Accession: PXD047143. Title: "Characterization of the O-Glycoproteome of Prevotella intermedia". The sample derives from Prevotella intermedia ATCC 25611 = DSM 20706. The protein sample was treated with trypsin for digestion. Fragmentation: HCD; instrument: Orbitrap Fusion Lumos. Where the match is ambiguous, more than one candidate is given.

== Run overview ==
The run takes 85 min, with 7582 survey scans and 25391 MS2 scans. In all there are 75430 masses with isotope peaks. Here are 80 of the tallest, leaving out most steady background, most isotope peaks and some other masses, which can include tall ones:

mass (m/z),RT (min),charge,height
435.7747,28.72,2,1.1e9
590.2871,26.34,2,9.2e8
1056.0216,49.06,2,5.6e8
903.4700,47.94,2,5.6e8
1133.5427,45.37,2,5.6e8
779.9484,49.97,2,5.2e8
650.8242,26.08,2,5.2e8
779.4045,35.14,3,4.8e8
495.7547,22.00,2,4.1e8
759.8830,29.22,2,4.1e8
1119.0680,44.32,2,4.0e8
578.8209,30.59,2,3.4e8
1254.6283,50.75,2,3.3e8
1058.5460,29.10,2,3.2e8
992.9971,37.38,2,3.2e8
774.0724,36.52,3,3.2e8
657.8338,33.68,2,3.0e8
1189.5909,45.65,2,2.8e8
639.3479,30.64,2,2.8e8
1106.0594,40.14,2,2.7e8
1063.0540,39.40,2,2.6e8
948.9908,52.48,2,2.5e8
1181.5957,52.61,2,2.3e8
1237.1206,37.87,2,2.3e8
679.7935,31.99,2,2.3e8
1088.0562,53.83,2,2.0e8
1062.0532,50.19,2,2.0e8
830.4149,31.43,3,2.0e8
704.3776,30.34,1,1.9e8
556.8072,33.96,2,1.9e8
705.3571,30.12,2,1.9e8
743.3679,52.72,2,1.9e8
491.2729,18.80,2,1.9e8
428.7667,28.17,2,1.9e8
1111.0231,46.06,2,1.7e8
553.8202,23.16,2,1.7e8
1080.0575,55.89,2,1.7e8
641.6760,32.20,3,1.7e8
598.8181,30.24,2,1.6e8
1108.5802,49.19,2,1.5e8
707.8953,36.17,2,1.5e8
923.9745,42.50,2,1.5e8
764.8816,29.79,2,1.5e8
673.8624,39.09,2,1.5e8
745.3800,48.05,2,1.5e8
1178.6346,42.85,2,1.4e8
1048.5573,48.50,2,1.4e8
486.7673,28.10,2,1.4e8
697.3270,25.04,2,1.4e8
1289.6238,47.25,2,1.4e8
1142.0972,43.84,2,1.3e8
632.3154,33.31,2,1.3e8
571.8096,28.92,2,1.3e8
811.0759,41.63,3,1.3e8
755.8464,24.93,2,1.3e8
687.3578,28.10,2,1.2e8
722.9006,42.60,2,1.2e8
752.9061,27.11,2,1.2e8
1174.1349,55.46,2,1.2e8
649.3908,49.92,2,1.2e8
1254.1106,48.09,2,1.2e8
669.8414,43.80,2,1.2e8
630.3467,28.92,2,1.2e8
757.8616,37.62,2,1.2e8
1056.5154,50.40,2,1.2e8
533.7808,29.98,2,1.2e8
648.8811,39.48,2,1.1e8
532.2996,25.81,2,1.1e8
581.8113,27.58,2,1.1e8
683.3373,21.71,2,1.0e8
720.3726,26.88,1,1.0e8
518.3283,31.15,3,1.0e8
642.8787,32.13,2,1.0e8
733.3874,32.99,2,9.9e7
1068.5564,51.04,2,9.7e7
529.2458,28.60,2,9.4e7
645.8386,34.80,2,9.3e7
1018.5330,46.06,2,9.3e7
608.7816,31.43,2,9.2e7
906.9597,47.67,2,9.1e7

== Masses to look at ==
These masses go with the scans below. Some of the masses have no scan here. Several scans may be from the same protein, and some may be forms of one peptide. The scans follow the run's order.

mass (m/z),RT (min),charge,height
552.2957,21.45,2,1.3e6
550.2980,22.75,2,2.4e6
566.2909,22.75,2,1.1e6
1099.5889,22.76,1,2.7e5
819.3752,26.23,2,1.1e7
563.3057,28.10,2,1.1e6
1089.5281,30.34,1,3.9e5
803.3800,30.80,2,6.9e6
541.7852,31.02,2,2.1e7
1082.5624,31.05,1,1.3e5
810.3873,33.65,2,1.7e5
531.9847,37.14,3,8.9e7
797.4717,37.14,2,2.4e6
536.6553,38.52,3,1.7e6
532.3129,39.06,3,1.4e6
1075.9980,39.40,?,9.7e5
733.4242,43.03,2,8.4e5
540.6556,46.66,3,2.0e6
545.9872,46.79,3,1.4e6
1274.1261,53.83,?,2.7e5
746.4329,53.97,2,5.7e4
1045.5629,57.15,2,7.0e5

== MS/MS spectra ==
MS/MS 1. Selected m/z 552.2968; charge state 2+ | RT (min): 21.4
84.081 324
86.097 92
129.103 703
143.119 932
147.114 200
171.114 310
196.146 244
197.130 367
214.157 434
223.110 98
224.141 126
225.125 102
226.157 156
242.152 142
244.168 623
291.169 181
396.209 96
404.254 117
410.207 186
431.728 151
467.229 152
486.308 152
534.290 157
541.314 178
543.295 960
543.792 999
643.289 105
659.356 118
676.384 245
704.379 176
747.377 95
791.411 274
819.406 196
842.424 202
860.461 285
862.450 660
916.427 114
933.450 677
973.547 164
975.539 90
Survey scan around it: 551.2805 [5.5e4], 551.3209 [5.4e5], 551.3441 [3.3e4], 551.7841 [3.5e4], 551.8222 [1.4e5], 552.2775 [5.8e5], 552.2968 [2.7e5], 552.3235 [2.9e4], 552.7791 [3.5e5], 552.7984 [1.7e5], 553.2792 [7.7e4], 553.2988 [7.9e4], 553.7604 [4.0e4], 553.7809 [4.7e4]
Candidate: QLADW(+3.99)NKPK - highly likely
Source protein: Pyridoxal 5'-phosphate synthase subunit PdxT (pdxT, A0A2D3L6E1)
Peak annotations:
- 543.792: parent-NH3 2+
- 543.295: parent-H2O 2+
- 129.103: y1-H2O
- 862.450: y7
- 244.168: y2
- 214.157: a2
- 84.081: K-NH3 immonium
- 791.411: y6
- 676.384: y5
- 842.424: b7-H2O
- 147.114: y1
- 410.207: b4-H2O
- 226.157: y2-H2O
- 486.308: y4
- 431.728: y7 2+
- 242.152: b2
- 224.141: b2-H2O
- 659.356: y5-NH3
- 225.125: b2-NH3
- 396.209: y6 2+
- 86.097: L/I immonium
- 975.539: y8

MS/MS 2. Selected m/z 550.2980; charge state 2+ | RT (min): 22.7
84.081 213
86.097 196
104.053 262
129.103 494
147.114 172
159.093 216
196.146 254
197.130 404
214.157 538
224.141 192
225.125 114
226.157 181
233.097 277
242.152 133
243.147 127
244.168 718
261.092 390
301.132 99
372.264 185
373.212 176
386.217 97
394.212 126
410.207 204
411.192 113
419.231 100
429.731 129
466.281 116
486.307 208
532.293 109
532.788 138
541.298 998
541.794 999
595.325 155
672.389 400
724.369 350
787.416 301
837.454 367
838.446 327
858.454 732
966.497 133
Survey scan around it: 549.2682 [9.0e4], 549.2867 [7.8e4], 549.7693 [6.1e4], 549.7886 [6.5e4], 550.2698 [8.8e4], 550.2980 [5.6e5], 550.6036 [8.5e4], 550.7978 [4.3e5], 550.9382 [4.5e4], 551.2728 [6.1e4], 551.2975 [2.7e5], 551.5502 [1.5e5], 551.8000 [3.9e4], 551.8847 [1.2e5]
Compared with scan 1, this peptide measures about 4.00 Da lighter. Recurring here: that scan's b2, y1, y2 and y4. Moved by the same mass, divided by the ion's charge: that scan's y5 to 672.389, y6 to 787.416, y6 2+ to 394.212, y7 to 858.454, y7 2+ to 429.731.
Candidate: QLADWNKPK - almost certain
Source protein: Pyridoxal 5'-phosphate synthase subunit PdxT (pdxT, A0A2D3L6E1)
Peak annotations:
- 541.794: parent-NH3 2+
- 541.298: parent-H2O 2+
- 858.454: y7
- 244.168: y2
- 214.157: a2
- 129.103: y1-H2O
- 672.389: y5
- 787.416: y6
- 159.093: W immonium
- 84.081: K-NH3 immonium
- 486.307: y4
- 410.207: b4-H2O
- 86.097: L/I immonium
- 224.141: b2-H2O
- 372.264: y3
- 226.157: y2-H2O
- 147.114: y1
- 242.152: b2
- 429.731: y7 2+
- 243.147: int(NK)
- 394.212: y6 2+
- 225.125: b2-NH3
- 411.192: b4-NH3
- 301.132: int(WN)

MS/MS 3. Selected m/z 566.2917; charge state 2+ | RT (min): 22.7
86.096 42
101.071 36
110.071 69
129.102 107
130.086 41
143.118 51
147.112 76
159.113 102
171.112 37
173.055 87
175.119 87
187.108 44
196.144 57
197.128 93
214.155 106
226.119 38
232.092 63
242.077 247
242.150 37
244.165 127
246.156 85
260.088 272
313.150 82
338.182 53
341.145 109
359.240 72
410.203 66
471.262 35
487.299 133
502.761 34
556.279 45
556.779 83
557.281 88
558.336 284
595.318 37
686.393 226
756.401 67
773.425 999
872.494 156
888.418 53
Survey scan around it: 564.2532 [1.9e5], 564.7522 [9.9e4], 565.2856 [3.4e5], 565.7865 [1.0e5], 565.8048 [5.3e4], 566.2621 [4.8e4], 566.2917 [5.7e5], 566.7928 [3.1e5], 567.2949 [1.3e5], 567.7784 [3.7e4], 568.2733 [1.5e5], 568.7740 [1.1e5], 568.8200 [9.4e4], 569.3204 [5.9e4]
Candidate: QLADW(+31.99)NKPK - less likely
Source protein: Pyridoxal 5'-phosphate synthase subunit PdxT (pdxT, A0A2D3L6E1), if the peptide is right
Peak annotations:
- 244.165: y2
- 129.102: y1-H2O
- 214.155: a2
- 557.281: parent-H2O 2+
- 147.112: y1
- 410.203: y6 2+
- 888.418: b7
- 86.096: L/I immonium
- 130.086: y1-NH3
- 242.150: b2
- 101.071: a1

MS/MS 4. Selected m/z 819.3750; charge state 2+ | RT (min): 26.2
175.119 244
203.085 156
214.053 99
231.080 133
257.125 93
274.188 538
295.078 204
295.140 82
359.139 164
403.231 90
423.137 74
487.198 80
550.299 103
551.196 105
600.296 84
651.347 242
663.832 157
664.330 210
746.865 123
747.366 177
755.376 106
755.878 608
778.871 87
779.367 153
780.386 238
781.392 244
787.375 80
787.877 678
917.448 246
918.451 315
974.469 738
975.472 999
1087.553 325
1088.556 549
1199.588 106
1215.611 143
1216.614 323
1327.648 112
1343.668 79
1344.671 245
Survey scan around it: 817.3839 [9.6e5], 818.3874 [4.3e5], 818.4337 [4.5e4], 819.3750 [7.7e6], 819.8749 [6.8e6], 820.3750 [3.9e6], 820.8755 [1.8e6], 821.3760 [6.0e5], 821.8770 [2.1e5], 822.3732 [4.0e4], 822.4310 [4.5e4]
Candidate: M(+15.99)M(+15.99)QQLGHETFEVR - almost certain
Source protein: Pyridoxal 5'-phosphate synthase subunit PdxT (pdxT, A0A2D3L6E1)
Peak annotations:
- 974.469: y8
- 274.188: y2
- 1087.553: y9
- 917.448: y7
- 175.119: y1
- 651.347: y5
- 780.386: y6
- 664.330: y11-NH3 2+ M+1
- 295.078: b2
- 359.139: b3-CH4SO
- 663.832: y11-NH3 2+
- 1215.611: y10
- 231.080: b2-CH4SO
- 551.196: b4
- 550.299: y4
- 403.231: y3
- 787.375: parent-CH4SO 2+
- 487.198: b4-CH4SO
- 1343.668: y11
- 423.137: b3

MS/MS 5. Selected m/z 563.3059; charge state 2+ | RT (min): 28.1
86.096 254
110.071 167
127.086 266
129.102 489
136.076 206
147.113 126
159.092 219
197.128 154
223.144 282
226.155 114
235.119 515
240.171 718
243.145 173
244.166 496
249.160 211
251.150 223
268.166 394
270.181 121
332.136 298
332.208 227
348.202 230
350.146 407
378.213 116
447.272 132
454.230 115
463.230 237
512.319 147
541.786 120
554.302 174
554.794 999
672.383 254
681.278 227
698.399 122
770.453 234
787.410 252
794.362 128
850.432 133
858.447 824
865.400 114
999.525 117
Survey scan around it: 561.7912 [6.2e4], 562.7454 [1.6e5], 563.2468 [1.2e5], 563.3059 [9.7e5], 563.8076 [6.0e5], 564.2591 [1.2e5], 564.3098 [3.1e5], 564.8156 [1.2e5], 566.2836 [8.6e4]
Against scan 2, the neutral mass is about 26.02 Da heavier. Shared peaks include that scan's y1, y2, y5, y6 and y7. Moved by the same mass: scan 2's b2 to 268.166.
Candidate: (+26.02)-QLADWNKPK - highly likely
Source protein: Pyridoxal 5'-phosphate synthase subunit PdxT (pdxT, A0A2D3L6E1)
Peak annotations:
- 554.794: parent-NH3 2+
- 858.447: y7
- 240.171: a2
- 244.166: y2
- 129.102: y1-H2O
- 268.166: b2
- 127.086: a1
- 86.096: L/I immonium
- 672.383: y5
- 787.410: y6
- 159.092: W immonium
- 554.302: parent-H2O 2+
- 243.145: int(NK)
- 147.113: y1
- 454.230: b4
- 226.155: y2-H2O

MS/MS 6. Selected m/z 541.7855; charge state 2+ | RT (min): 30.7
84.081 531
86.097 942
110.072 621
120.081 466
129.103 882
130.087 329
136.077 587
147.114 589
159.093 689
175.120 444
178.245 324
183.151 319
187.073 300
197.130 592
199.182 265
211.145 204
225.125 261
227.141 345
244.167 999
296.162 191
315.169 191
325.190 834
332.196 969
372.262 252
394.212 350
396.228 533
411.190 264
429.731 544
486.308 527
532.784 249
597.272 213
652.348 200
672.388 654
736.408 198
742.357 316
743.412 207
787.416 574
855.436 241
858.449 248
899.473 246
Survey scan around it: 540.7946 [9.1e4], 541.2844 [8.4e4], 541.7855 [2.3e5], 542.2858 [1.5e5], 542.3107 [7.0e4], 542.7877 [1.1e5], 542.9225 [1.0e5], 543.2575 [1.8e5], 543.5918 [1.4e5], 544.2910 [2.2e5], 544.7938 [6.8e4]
Compared with scan 2, the neutral mass is about 17.03 Da lighter. Recurring here: that scan's y2, y3, y4, y5, y6, y6 2+, y7 and y7 2+. Moved by the same mass: scan 2's b2 to 225.125.
Candidate: (-17.03)-QLADWNKPK - almost certain
Source protein: Pyridoxal 5'-phosphate synthase subunit PdxT (pdxT, A0A2D3L6E1)
Peak annotations:
- 244.167: y2
- 86.097: L/I immonium
- 129.103: y1-H2O
- 159.093: W immonium
- 672.388: y5
- 197.130: a2
- 147.114: y1
- 787.416: y6
- 429.731: y7 2+
- 84.081: K-NH3 immonium
- 486.308: y4
- 394.212: y6 2+
- 227.141: y2-NH3
- 130.087: y1-NH3
- 187.073: int(AD)
- 411.190: b4
- 225.125: b2
- 372.262: y3
- 532.784: parent-H2O 2+
- 858.449: y7
- 597.272: b5
- 296.162: b3

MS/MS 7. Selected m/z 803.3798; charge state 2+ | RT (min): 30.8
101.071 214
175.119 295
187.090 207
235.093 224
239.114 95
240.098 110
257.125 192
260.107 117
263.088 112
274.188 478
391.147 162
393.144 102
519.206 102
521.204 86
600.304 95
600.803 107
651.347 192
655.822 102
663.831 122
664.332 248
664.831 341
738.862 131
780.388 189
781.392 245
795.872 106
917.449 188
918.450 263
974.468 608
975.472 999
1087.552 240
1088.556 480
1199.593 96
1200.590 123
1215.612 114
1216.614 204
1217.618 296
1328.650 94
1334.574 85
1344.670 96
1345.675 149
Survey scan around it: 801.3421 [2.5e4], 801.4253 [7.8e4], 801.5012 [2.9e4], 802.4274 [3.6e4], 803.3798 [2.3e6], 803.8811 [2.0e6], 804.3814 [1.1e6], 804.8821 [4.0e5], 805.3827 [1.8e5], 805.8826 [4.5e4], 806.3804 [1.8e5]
Compared with scan 4, this peptide measures about 31.99 Da lighter. The peaks in common include scan 4's y1, y2, y5, y6, y7, y8, y9 and y10. Shifted by that mass: that scan's b2 to 263.088, b3 to 391.147, b4 to 519.206.
Candidate: MMQQLGHETFEVR - almost certain
Source protein: Pyridoxal 5'-phosphate synthase subunit PdxT (pdxT, A0A2D3L6E1)
Peak annotations:
- 974.468: y8
- 274.188: y2
- 175.119: y1
- 1087.552: y9
- 235.093: a2
- 101.071: Q immonium
- 651.347: y5
- 780.388: y6
- 917.449: y7
- 391.147: b3
- 663.831: y11-NH3 2+
- 1215.612: y10
- 263.088: b2
- 519.206: b4

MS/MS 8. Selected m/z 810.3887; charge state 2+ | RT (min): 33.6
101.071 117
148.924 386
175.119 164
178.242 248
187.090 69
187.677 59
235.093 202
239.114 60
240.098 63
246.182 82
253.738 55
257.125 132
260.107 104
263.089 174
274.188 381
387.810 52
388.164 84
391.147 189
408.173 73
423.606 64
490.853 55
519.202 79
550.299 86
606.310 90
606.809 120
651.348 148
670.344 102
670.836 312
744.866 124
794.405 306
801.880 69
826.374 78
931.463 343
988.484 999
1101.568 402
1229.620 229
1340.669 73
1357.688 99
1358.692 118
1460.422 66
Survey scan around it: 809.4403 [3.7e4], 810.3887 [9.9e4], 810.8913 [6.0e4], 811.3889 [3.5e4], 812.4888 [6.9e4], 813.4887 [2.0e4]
Against scan 7, this peptide measures about 14.02 Da heavier. Recurring here: scan 7's b2, b3, b4, y1, y2 and y5. Moved by the same mass: that scan's y6 to 794.405, y7 to 931.463, y8 to 988.484, y9 to 1101.568, y10 to 1229.620.
Candidate: MMQQLGHE(+14.02)TFEVR - highly likely
Source protein: Pyridoxal 5'-phosphate synthase subunit PdxT (pdxT, A0A2D3L6E1)
Peak annotations:
- 988.484: y8
- 1101.568: y9
- 274.188: y2
- 931.463: y7
- 670.836: y11-NH3 2+
- 794.405: y6
- 1229.620: y10
- 235.093: a2
- 391.147: b3
- 263.089: b2
- 175.119: y1
- 651.348: y5
- 257.125: int(QQ)
- 744.866: y12 2+
- 606.809: y10-NH3 2+
- 1358.692: y11 M+1
- 101.071: Q immonium
- 260.107: int(MQ)
- 670.344: y11-H2O 2+
- 1357.688: y11
- 606.310: y10-H2O 2+
- 550.299: y4
- 388.164: int(MQQ)
- 519.202: b4
- 826.374: b7
- 1340.669: y11-NH3
- 801.880: parent-NH3 2+

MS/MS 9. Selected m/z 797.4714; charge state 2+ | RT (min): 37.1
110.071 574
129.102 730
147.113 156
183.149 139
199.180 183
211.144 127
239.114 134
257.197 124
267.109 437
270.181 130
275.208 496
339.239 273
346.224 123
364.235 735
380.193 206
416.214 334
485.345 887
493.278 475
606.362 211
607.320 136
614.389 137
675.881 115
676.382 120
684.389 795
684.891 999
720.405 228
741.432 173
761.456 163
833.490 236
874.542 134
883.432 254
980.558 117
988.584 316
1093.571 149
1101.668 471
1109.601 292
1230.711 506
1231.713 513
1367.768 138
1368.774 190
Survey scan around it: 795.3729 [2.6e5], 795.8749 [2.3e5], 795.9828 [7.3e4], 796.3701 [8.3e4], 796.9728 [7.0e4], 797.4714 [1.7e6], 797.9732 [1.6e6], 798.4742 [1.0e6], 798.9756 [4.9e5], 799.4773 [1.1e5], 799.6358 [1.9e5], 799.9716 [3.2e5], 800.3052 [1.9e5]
Candidate: LLHELNLFEPIKK - almost certain
Source protein: Pyridoxal 5'-phosphate synthase subunit PdxT (pdxT, A0A2D3L6E1)
Peak annotations:
- 684.891: y11 2+ M+1
- 485.345: y4
- 684.389: y11 2+
- 364.235: b3
- 129.102: y1-H2O
- 110.071: H immonium
- 1231.713: y10 M+1
- 1230.711: y10
- 275.208: y2
- 493.278: b4
- 1101.668: y9
- 267.109: int(HE)
- 988.584: y8
- 1109.601: b9
- 339.239: int(PIK)
- 833.490: b7
- 720.405: b6
- 606.362: b5
- 380.193: int(LHE)
- 1368.774: y11 M+1
- 199.180: a2
- 761.456: y6
- 147.113: y1
- 183.149: int(PI-CO)
- 1367.768: y11
- 614.389: y5
- 239.114: int(HE-CO)
- 874.542: y7
- 211.144: int(PI)
- 257.197: y2-H2O
- 346.224: b3-H2O
- 676.382: y11-NH3 2+ M+1
- 980.558: b8
- 675.881: y11-NH3 2+

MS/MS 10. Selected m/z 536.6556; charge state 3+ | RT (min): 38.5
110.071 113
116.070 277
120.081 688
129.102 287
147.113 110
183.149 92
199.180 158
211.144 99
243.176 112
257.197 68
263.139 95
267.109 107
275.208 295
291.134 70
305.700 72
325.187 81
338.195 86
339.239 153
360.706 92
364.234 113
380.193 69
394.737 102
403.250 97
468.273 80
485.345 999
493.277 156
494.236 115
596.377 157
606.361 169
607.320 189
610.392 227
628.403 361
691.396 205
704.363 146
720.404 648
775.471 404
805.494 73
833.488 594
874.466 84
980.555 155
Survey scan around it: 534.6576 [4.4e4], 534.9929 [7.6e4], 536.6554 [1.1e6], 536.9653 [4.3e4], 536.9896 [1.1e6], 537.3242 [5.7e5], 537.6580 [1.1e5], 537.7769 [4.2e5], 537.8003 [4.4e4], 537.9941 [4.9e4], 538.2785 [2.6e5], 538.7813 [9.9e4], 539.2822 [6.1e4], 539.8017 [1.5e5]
Relative to scan 9, this peptide measures about 14.02 Da heavier. Recurring here: scan 9's b4, b5, b6, b7, b8, y1, y2 and y4. Shifted by that mass, divided by the ion's charge: that scan's y5 to 628.403, y6 to 775.471, y11 2+ to 691.396.
Candidate: LLHELNLFE(+14.02)PIKK - highly likely
Source protein: Pyridoxal 5'-phosphate synthase subunit PdxT (pdxT, A0A2D3L6E1)
Peak annotations:
- 485.345: y4
- 120.081: F immonium
- 720.404: b6
- 833.488: b7
- 775.471: y6
- 628.403: y5
- 275.208: y2
- 129.102: y1-H2O
- 610.392: y5-H2O
- 691.396: y11 2+
- 606.361: b5
- 199.180: a2
- 493.277: b4
- 980.555: b8
- 339.239: int(PIK)
- 494.236: int(HELN)
- 110.071: H immonium
- 364.234: b3
- 243.176: y4 2+
- 147.113: y1
- 267.109: int(HE)
- 211.144: int(PI)
- 263.139: int(FE(+14.02)-CO)
- 183.149: int(PI-CO)
- 360.706: b6 2+
- 805.494: a7
- 305.700: y5-H2O 2+
- 291.134: int(FE(+14.02))
- 380.193: int(LHE)
- 257.197: y2-H2O

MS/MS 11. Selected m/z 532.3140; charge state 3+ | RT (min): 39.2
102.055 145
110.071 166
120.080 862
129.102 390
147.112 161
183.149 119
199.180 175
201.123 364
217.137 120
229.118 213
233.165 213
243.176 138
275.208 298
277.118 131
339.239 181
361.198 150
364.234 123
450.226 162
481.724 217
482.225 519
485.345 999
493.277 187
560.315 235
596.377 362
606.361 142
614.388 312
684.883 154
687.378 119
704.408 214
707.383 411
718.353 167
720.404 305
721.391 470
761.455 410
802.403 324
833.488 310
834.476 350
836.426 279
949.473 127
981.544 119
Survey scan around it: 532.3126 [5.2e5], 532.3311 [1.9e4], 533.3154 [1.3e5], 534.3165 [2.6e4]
Relative to scan 9, the neutral mass is about 0.99 Da heavier. Shared peaks include scan 9's b3, b4, b5, y1, y2, y4, y5 and y6. Moved by the same mass, divided by the ion's charge: that scan's b6 to 721.391, b7 to 834.476, b8 to 981.544, y11 2+ to 684.883.
Candidate: LLHELN(+0.98)LFEPIKK - almost certain
Source protein: Pyridoxal 5'-phosphate synthase subunit PdxT (pdxT, A0A2D3L6E1)
Peak annotations:
- 485.345: y4
- 120.080: F immonium
- 721.391: b6
- 761.455: y6
- 129.102: y1-H2O
- 201.123: int(LN(+0.98)-CO)
- 596.377: y5-H2O
- 834.476: b7
- 614.388: y5
- 275.208: y2
- 229.118: int(LN(+0.98))
- 493.277: b4
- 339.239: int(PIK)
- 199.180: a2
- 110.071: H immonium
- 147.112: y1
- 684.883: y11 2+
- 361.198: b6 2+
- 102.055: E immonium
- 606.361: b5
- 243.176: y4 2+
- 277.118: int(FE)
- 364.234: b3
- 981.544: b8

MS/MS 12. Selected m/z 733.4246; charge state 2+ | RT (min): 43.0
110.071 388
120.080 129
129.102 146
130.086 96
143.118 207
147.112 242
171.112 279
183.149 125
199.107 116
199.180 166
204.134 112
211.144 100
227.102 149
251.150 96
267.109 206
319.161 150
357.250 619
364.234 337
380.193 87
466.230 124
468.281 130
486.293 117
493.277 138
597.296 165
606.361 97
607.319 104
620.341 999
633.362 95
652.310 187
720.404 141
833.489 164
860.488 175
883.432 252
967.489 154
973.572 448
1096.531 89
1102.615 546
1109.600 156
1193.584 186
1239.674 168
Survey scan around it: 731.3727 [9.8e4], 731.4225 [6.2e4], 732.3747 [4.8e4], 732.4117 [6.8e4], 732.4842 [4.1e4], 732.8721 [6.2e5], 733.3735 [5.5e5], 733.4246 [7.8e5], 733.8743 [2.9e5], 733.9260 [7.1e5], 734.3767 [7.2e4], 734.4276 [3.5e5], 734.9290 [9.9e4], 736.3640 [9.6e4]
Compared with scan 9, the neutral mass is about 128.09 Da lighter. Shared peaks include that scan's b3, b4, b5, b6, b7, b9 and y1. Shifted by that mass: that scan's y4 to 357.250 (y3 here), y5 to 486.293 (y4 here), y6 to 633.362 (y5 here), y8 to 860.488 (y7 here), y9 to 973.572 (y8 here).
Candidate: LLHELNLFEPIK - almost certain
Source protein: Pyridoxal 5'-phosphate synthase subunit PdxT (pdxT, A0A2D3L6E1)
Peak annotations:
- 620.341: y10 2+
- 357.250: y3
- 1102.615: y9
- 973.572: y8
- 110.071: H immonium
- 364.234: b3
- 147.112: y1
- 267.109: int(HE)
- 860.488: y7
- 1239.674: y10
- 199.180: a2
- 833.489: b7
- 1109.600: b9
- 227.102: int(EP)
- 129.102: y1-H2O
- 720.404: b6
- 493.277: b4
- 468.281: y4-H2O
- 120.080: F immonium
- 183.149: int(PI-CO)
- 486.293: y4
- 199.107: int(EP-CO)
- 211.144: int(PI)
- 606.361: b5
- 251.150: int(LH)
- 130.086: y1-NH3
- 633.362: y5
- 380.193: int(LHE)

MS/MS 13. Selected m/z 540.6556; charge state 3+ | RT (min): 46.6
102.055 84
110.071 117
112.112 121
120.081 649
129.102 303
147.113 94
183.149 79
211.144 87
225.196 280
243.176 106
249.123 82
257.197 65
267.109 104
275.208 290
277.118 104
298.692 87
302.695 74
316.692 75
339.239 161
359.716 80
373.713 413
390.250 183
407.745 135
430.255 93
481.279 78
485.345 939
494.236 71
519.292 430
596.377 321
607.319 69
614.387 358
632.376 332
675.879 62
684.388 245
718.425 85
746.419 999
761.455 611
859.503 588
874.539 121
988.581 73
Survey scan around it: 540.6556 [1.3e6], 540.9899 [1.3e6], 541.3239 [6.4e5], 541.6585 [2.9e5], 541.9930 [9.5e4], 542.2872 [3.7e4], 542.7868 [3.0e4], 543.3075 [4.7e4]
Relative to scan 9, this peptide measures about 26.02 Da heavier. Recurring here: that scan's y1, y2, y4, y5, y6, y7, y8 and y11 2+. Shifted by that mass: scan 9's b3 to 390.250, b4 to 519.292, b5 to 632.376, b6 to 746.419, b7 to 859.503.
Candidate: (+26.02)-LLHELNLFEPIKK - highly likely
Source protein: Pyridoxal 5'-phosphate synthase subunit PdxT (pdxT, A0A2D3L6E1)
Peak annotations:
- 746.419: b6
- 485.345: y4
- 120.081: F immonium
- 761.455: y6
- 859.503: b7
- 519.292: b4
- 373.713: b6 2+
- 614.387: y5
- 632.376: b5
- 596.377: y5-H2O
- 129.102: y1-H2O
- 275.208: y2
- 225.196: a2
- 684.388: y11 2+
- 390.250: b3
- 339.239: int(PIK)
- 112.112: a1
- 874.539: y7
- 110.071: H immonium
- 243.176: y4 2+
- 267.109: int(HE)
- 277.118: int(FE)
- 147.113: y1
- 430.255: b7 2+
- 211.144: int(PI)
- 298.692: y5-H2O 2+
- 718.425: a6
- 102.055: E immonium
- 249.123: int(FE-CO)
- 183.149: int(PI-CO)
- 316.692: b5 2+
- 988.581: y8
- 494.236: int(HELN)
- 257.197: y2-H2O
- 675.879: y11-NH3 2+

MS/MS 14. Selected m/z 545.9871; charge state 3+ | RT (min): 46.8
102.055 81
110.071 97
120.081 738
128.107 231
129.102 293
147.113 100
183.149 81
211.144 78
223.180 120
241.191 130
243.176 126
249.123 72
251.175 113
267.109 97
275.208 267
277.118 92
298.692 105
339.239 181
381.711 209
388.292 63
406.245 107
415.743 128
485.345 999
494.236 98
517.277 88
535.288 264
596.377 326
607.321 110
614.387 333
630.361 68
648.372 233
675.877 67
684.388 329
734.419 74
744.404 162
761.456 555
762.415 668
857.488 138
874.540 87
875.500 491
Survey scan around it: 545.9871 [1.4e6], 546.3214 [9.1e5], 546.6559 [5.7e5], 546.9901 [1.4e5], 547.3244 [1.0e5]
Relative to scan 9, this peptide measures about 42.01 Da heavier. Shared peaks include that scan's y1, y2, y4, y5, y6, y7 and y11 2+. Shifted by that mass: scan 9's b3 to 406.245, b4 to 535.288, b5 to 648.372, b6 to 762.415, b7 to 875.500.
Candidate: (+42.01)-LLHELNLFEPIKK - highly likely
Source protein: Pyridoxal 5'-phosphate synthase subunit PdxT (pdxT, A0A2D3L6E1)
Peak annotations:
- 485.345: y4
- 120.081: F immonium
- 762.415: b6
- 761.456: y6
- 875.500: b7
- 614.387: y5
- 684.388: y11 2+
- 596.377: y5-H2O
- 129.102: y1-H2O
- 275.208: y2
- 535.288: b4
- 648.372: b5
- 128.107: a1
- 381.711: b6 2+
- 339.239: int(PIK)
- 744.404: b6-H2O
- 857.488: b7-H2O
- 241.191: a2
- 243.176: y4 2+
- 251.175: b2-H2O
- 406.245: b3
- 298.692: y5-H2O 2+
- 147.113: y1
- 494.236: int(HELN)
- 267.109: int(HE)
- 110.071: H immonium
- 277.118: int(FE)
- 517.277: b4-H2O
- 874.540: y7
- 102.055: E immonium
- 183.149: int(PI-CO)
- 211.144: int(PI)
- 734.419: a6
- 249.123: int(FE-CO)
- 630.361: b5-H2O
- 675.877: y11-NH3 2+
- 388.292: y3

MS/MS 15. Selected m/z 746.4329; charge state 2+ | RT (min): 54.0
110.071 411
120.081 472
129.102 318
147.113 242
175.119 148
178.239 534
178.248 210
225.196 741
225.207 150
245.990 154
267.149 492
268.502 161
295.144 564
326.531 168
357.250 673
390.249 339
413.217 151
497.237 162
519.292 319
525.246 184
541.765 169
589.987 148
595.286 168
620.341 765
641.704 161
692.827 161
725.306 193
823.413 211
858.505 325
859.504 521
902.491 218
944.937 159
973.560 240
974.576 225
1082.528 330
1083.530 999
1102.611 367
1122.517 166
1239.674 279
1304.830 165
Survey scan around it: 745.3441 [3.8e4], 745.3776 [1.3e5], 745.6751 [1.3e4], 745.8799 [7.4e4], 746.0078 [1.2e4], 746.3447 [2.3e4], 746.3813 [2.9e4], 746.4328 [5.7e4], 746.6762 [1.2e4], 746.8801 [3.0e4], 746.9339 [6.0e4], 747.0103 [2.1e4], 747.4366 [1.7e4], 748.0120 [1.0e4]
Against scan 12, this peptide measures about 26.02 Da heavier. Recurring here: that scan's y1, y3, y8, y9, y10 and y10 2+. Shifted by that mass: that scan's b3 to 390.249, b4 to 519.292, b7 to 859.504.
Candidate: (+26.02)-LLHELNLFEPIK - more likely than not
Source protein: Pyridoxal 5'-phosphate synthase subunit PdxT (pdxT, A0A2D3L6E1), if the peptide is right
Peak annotations:
- 620.341: y10 2+
- 225.196: a2
- 357.250: y3
- 859.504: b7
- 120.081: F immonium
- 110.071: H immonium
- 1102.611: y9
- 390.249: b3
- 519.292: b4
- 129.102: y1-H2O
- 1239.674: y10
- 147.113: y1
- 973.560: y8

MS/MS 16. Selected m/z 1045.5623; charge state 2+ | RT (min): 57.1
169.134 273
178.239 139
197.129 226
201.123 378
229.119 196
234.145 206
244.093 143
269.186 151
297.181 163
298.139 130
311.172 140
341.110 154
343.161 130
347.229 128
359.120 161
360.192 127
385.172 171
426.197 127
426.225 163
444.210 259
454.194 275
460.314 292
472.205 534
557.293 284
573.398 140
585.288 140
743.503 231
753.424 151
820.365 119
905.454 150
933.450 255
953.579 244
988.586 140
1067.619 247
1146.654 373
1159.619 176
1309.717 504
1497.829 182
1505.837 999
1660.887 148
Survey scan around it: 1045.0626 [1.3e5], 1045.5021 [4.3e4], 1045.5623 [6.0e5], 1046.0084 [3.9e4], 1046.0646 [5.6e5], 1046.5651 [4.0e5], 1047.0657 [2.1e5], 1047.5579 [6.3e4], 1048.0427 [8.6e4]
Candidate: DIEGGLPVYGTC(+71.04)AGLILLSK - more likely than not
Source protein: Pyridoxal 5'-phosphate synthase subunit PdxT (pdxT, A0A2D3L6E1), if the peptide is right
Peak annotations:
- 1505.837: y14
- 472.205: b5
- 1309.717: y12
- 201.123: a2
- 1146.654: y11
- 460.314: y4
- 557.293: a6
- 454.194: b5-H2O
- 169.134: int(PV-CO)
- 444.210: a5
- 743.503: y7
- 197.129: int(PV)
- 234.145: y2
- 229.119: b2
- 753.424: y14 2+
- 244.093: int(EGG)
- 585.288: b6
- 573.398: y5
- 988.586: y9
- 347.229: y3
- 360.192: int(PVY)

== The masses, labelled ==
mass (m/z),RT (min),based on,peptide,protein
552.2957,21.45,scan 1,QLADW(+3.99)NKPK,pdxT
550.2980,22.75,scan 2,QLADWNKPK,pdxT
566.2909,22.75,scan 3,QLADW(+31.99)NKPK (only a guess),"pdxT, if the peptide is right"
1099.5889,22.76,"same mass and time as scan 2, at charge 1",QLADWNKPK,pdxT
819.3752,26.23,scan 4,M(+15.99)M(+15.99)QQLGHETFEVR,pdxT
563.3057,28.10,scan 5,(+26.02)-QLADWNKPK,pdxT
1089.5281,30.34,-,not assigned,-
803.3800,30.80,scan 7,MMQQLGHETFEVR,pdxT
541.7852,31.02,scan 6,(-17.03)-QLADWNKPK,pdxT
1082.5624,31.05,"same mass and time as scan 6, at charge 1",(-17.03)-QLADWNKPK,pdxT
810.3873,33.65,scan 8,MMQQLGHE(+14.02)TFEVR,pdxT
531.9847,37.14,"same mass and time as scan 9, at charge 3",LLHELNLFEPIKK,pdxT
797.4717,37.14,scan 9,LLHELNLFEPIKK,pdxT
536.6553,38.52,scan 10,LLHELNLFE(+14.02)PIKK,pdxT
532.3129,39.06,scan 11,LLHELN(+0.98)LFEPIKK,pdxT
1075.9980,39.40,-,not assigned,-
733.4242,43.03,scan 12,LLHELNLFEPIK,pdxT
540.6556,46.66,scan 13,(+26.02)-LLHELNLFEPIKK,pdxT
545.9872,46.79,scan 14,(+42.01)-LLHELNLFEPIKK,pdxT
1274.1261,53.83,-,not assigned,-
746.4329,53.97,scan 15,(+26.02)-LLHELNLFEPIK (uncertain),"pdxT, if the peptide is right"
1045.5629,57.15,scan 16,DIEGGLPVYGTC(+71.04)AGLILLSK (uncertain),"pdxT, if the peptide is right"

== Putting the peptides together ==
- Scans 1, 2, 4, 5, 6, 7, 8, 9, 10, 11, 12, 13 and 14: 4 peptides of Pyridoxal 5'-phosphate synthase subunit PdxT (pdxT, A0A2D3L6E1). These scans cover residues 18-39 and 55-67 of its 190 residues. Scans 3, 15 and 16 may belong here too.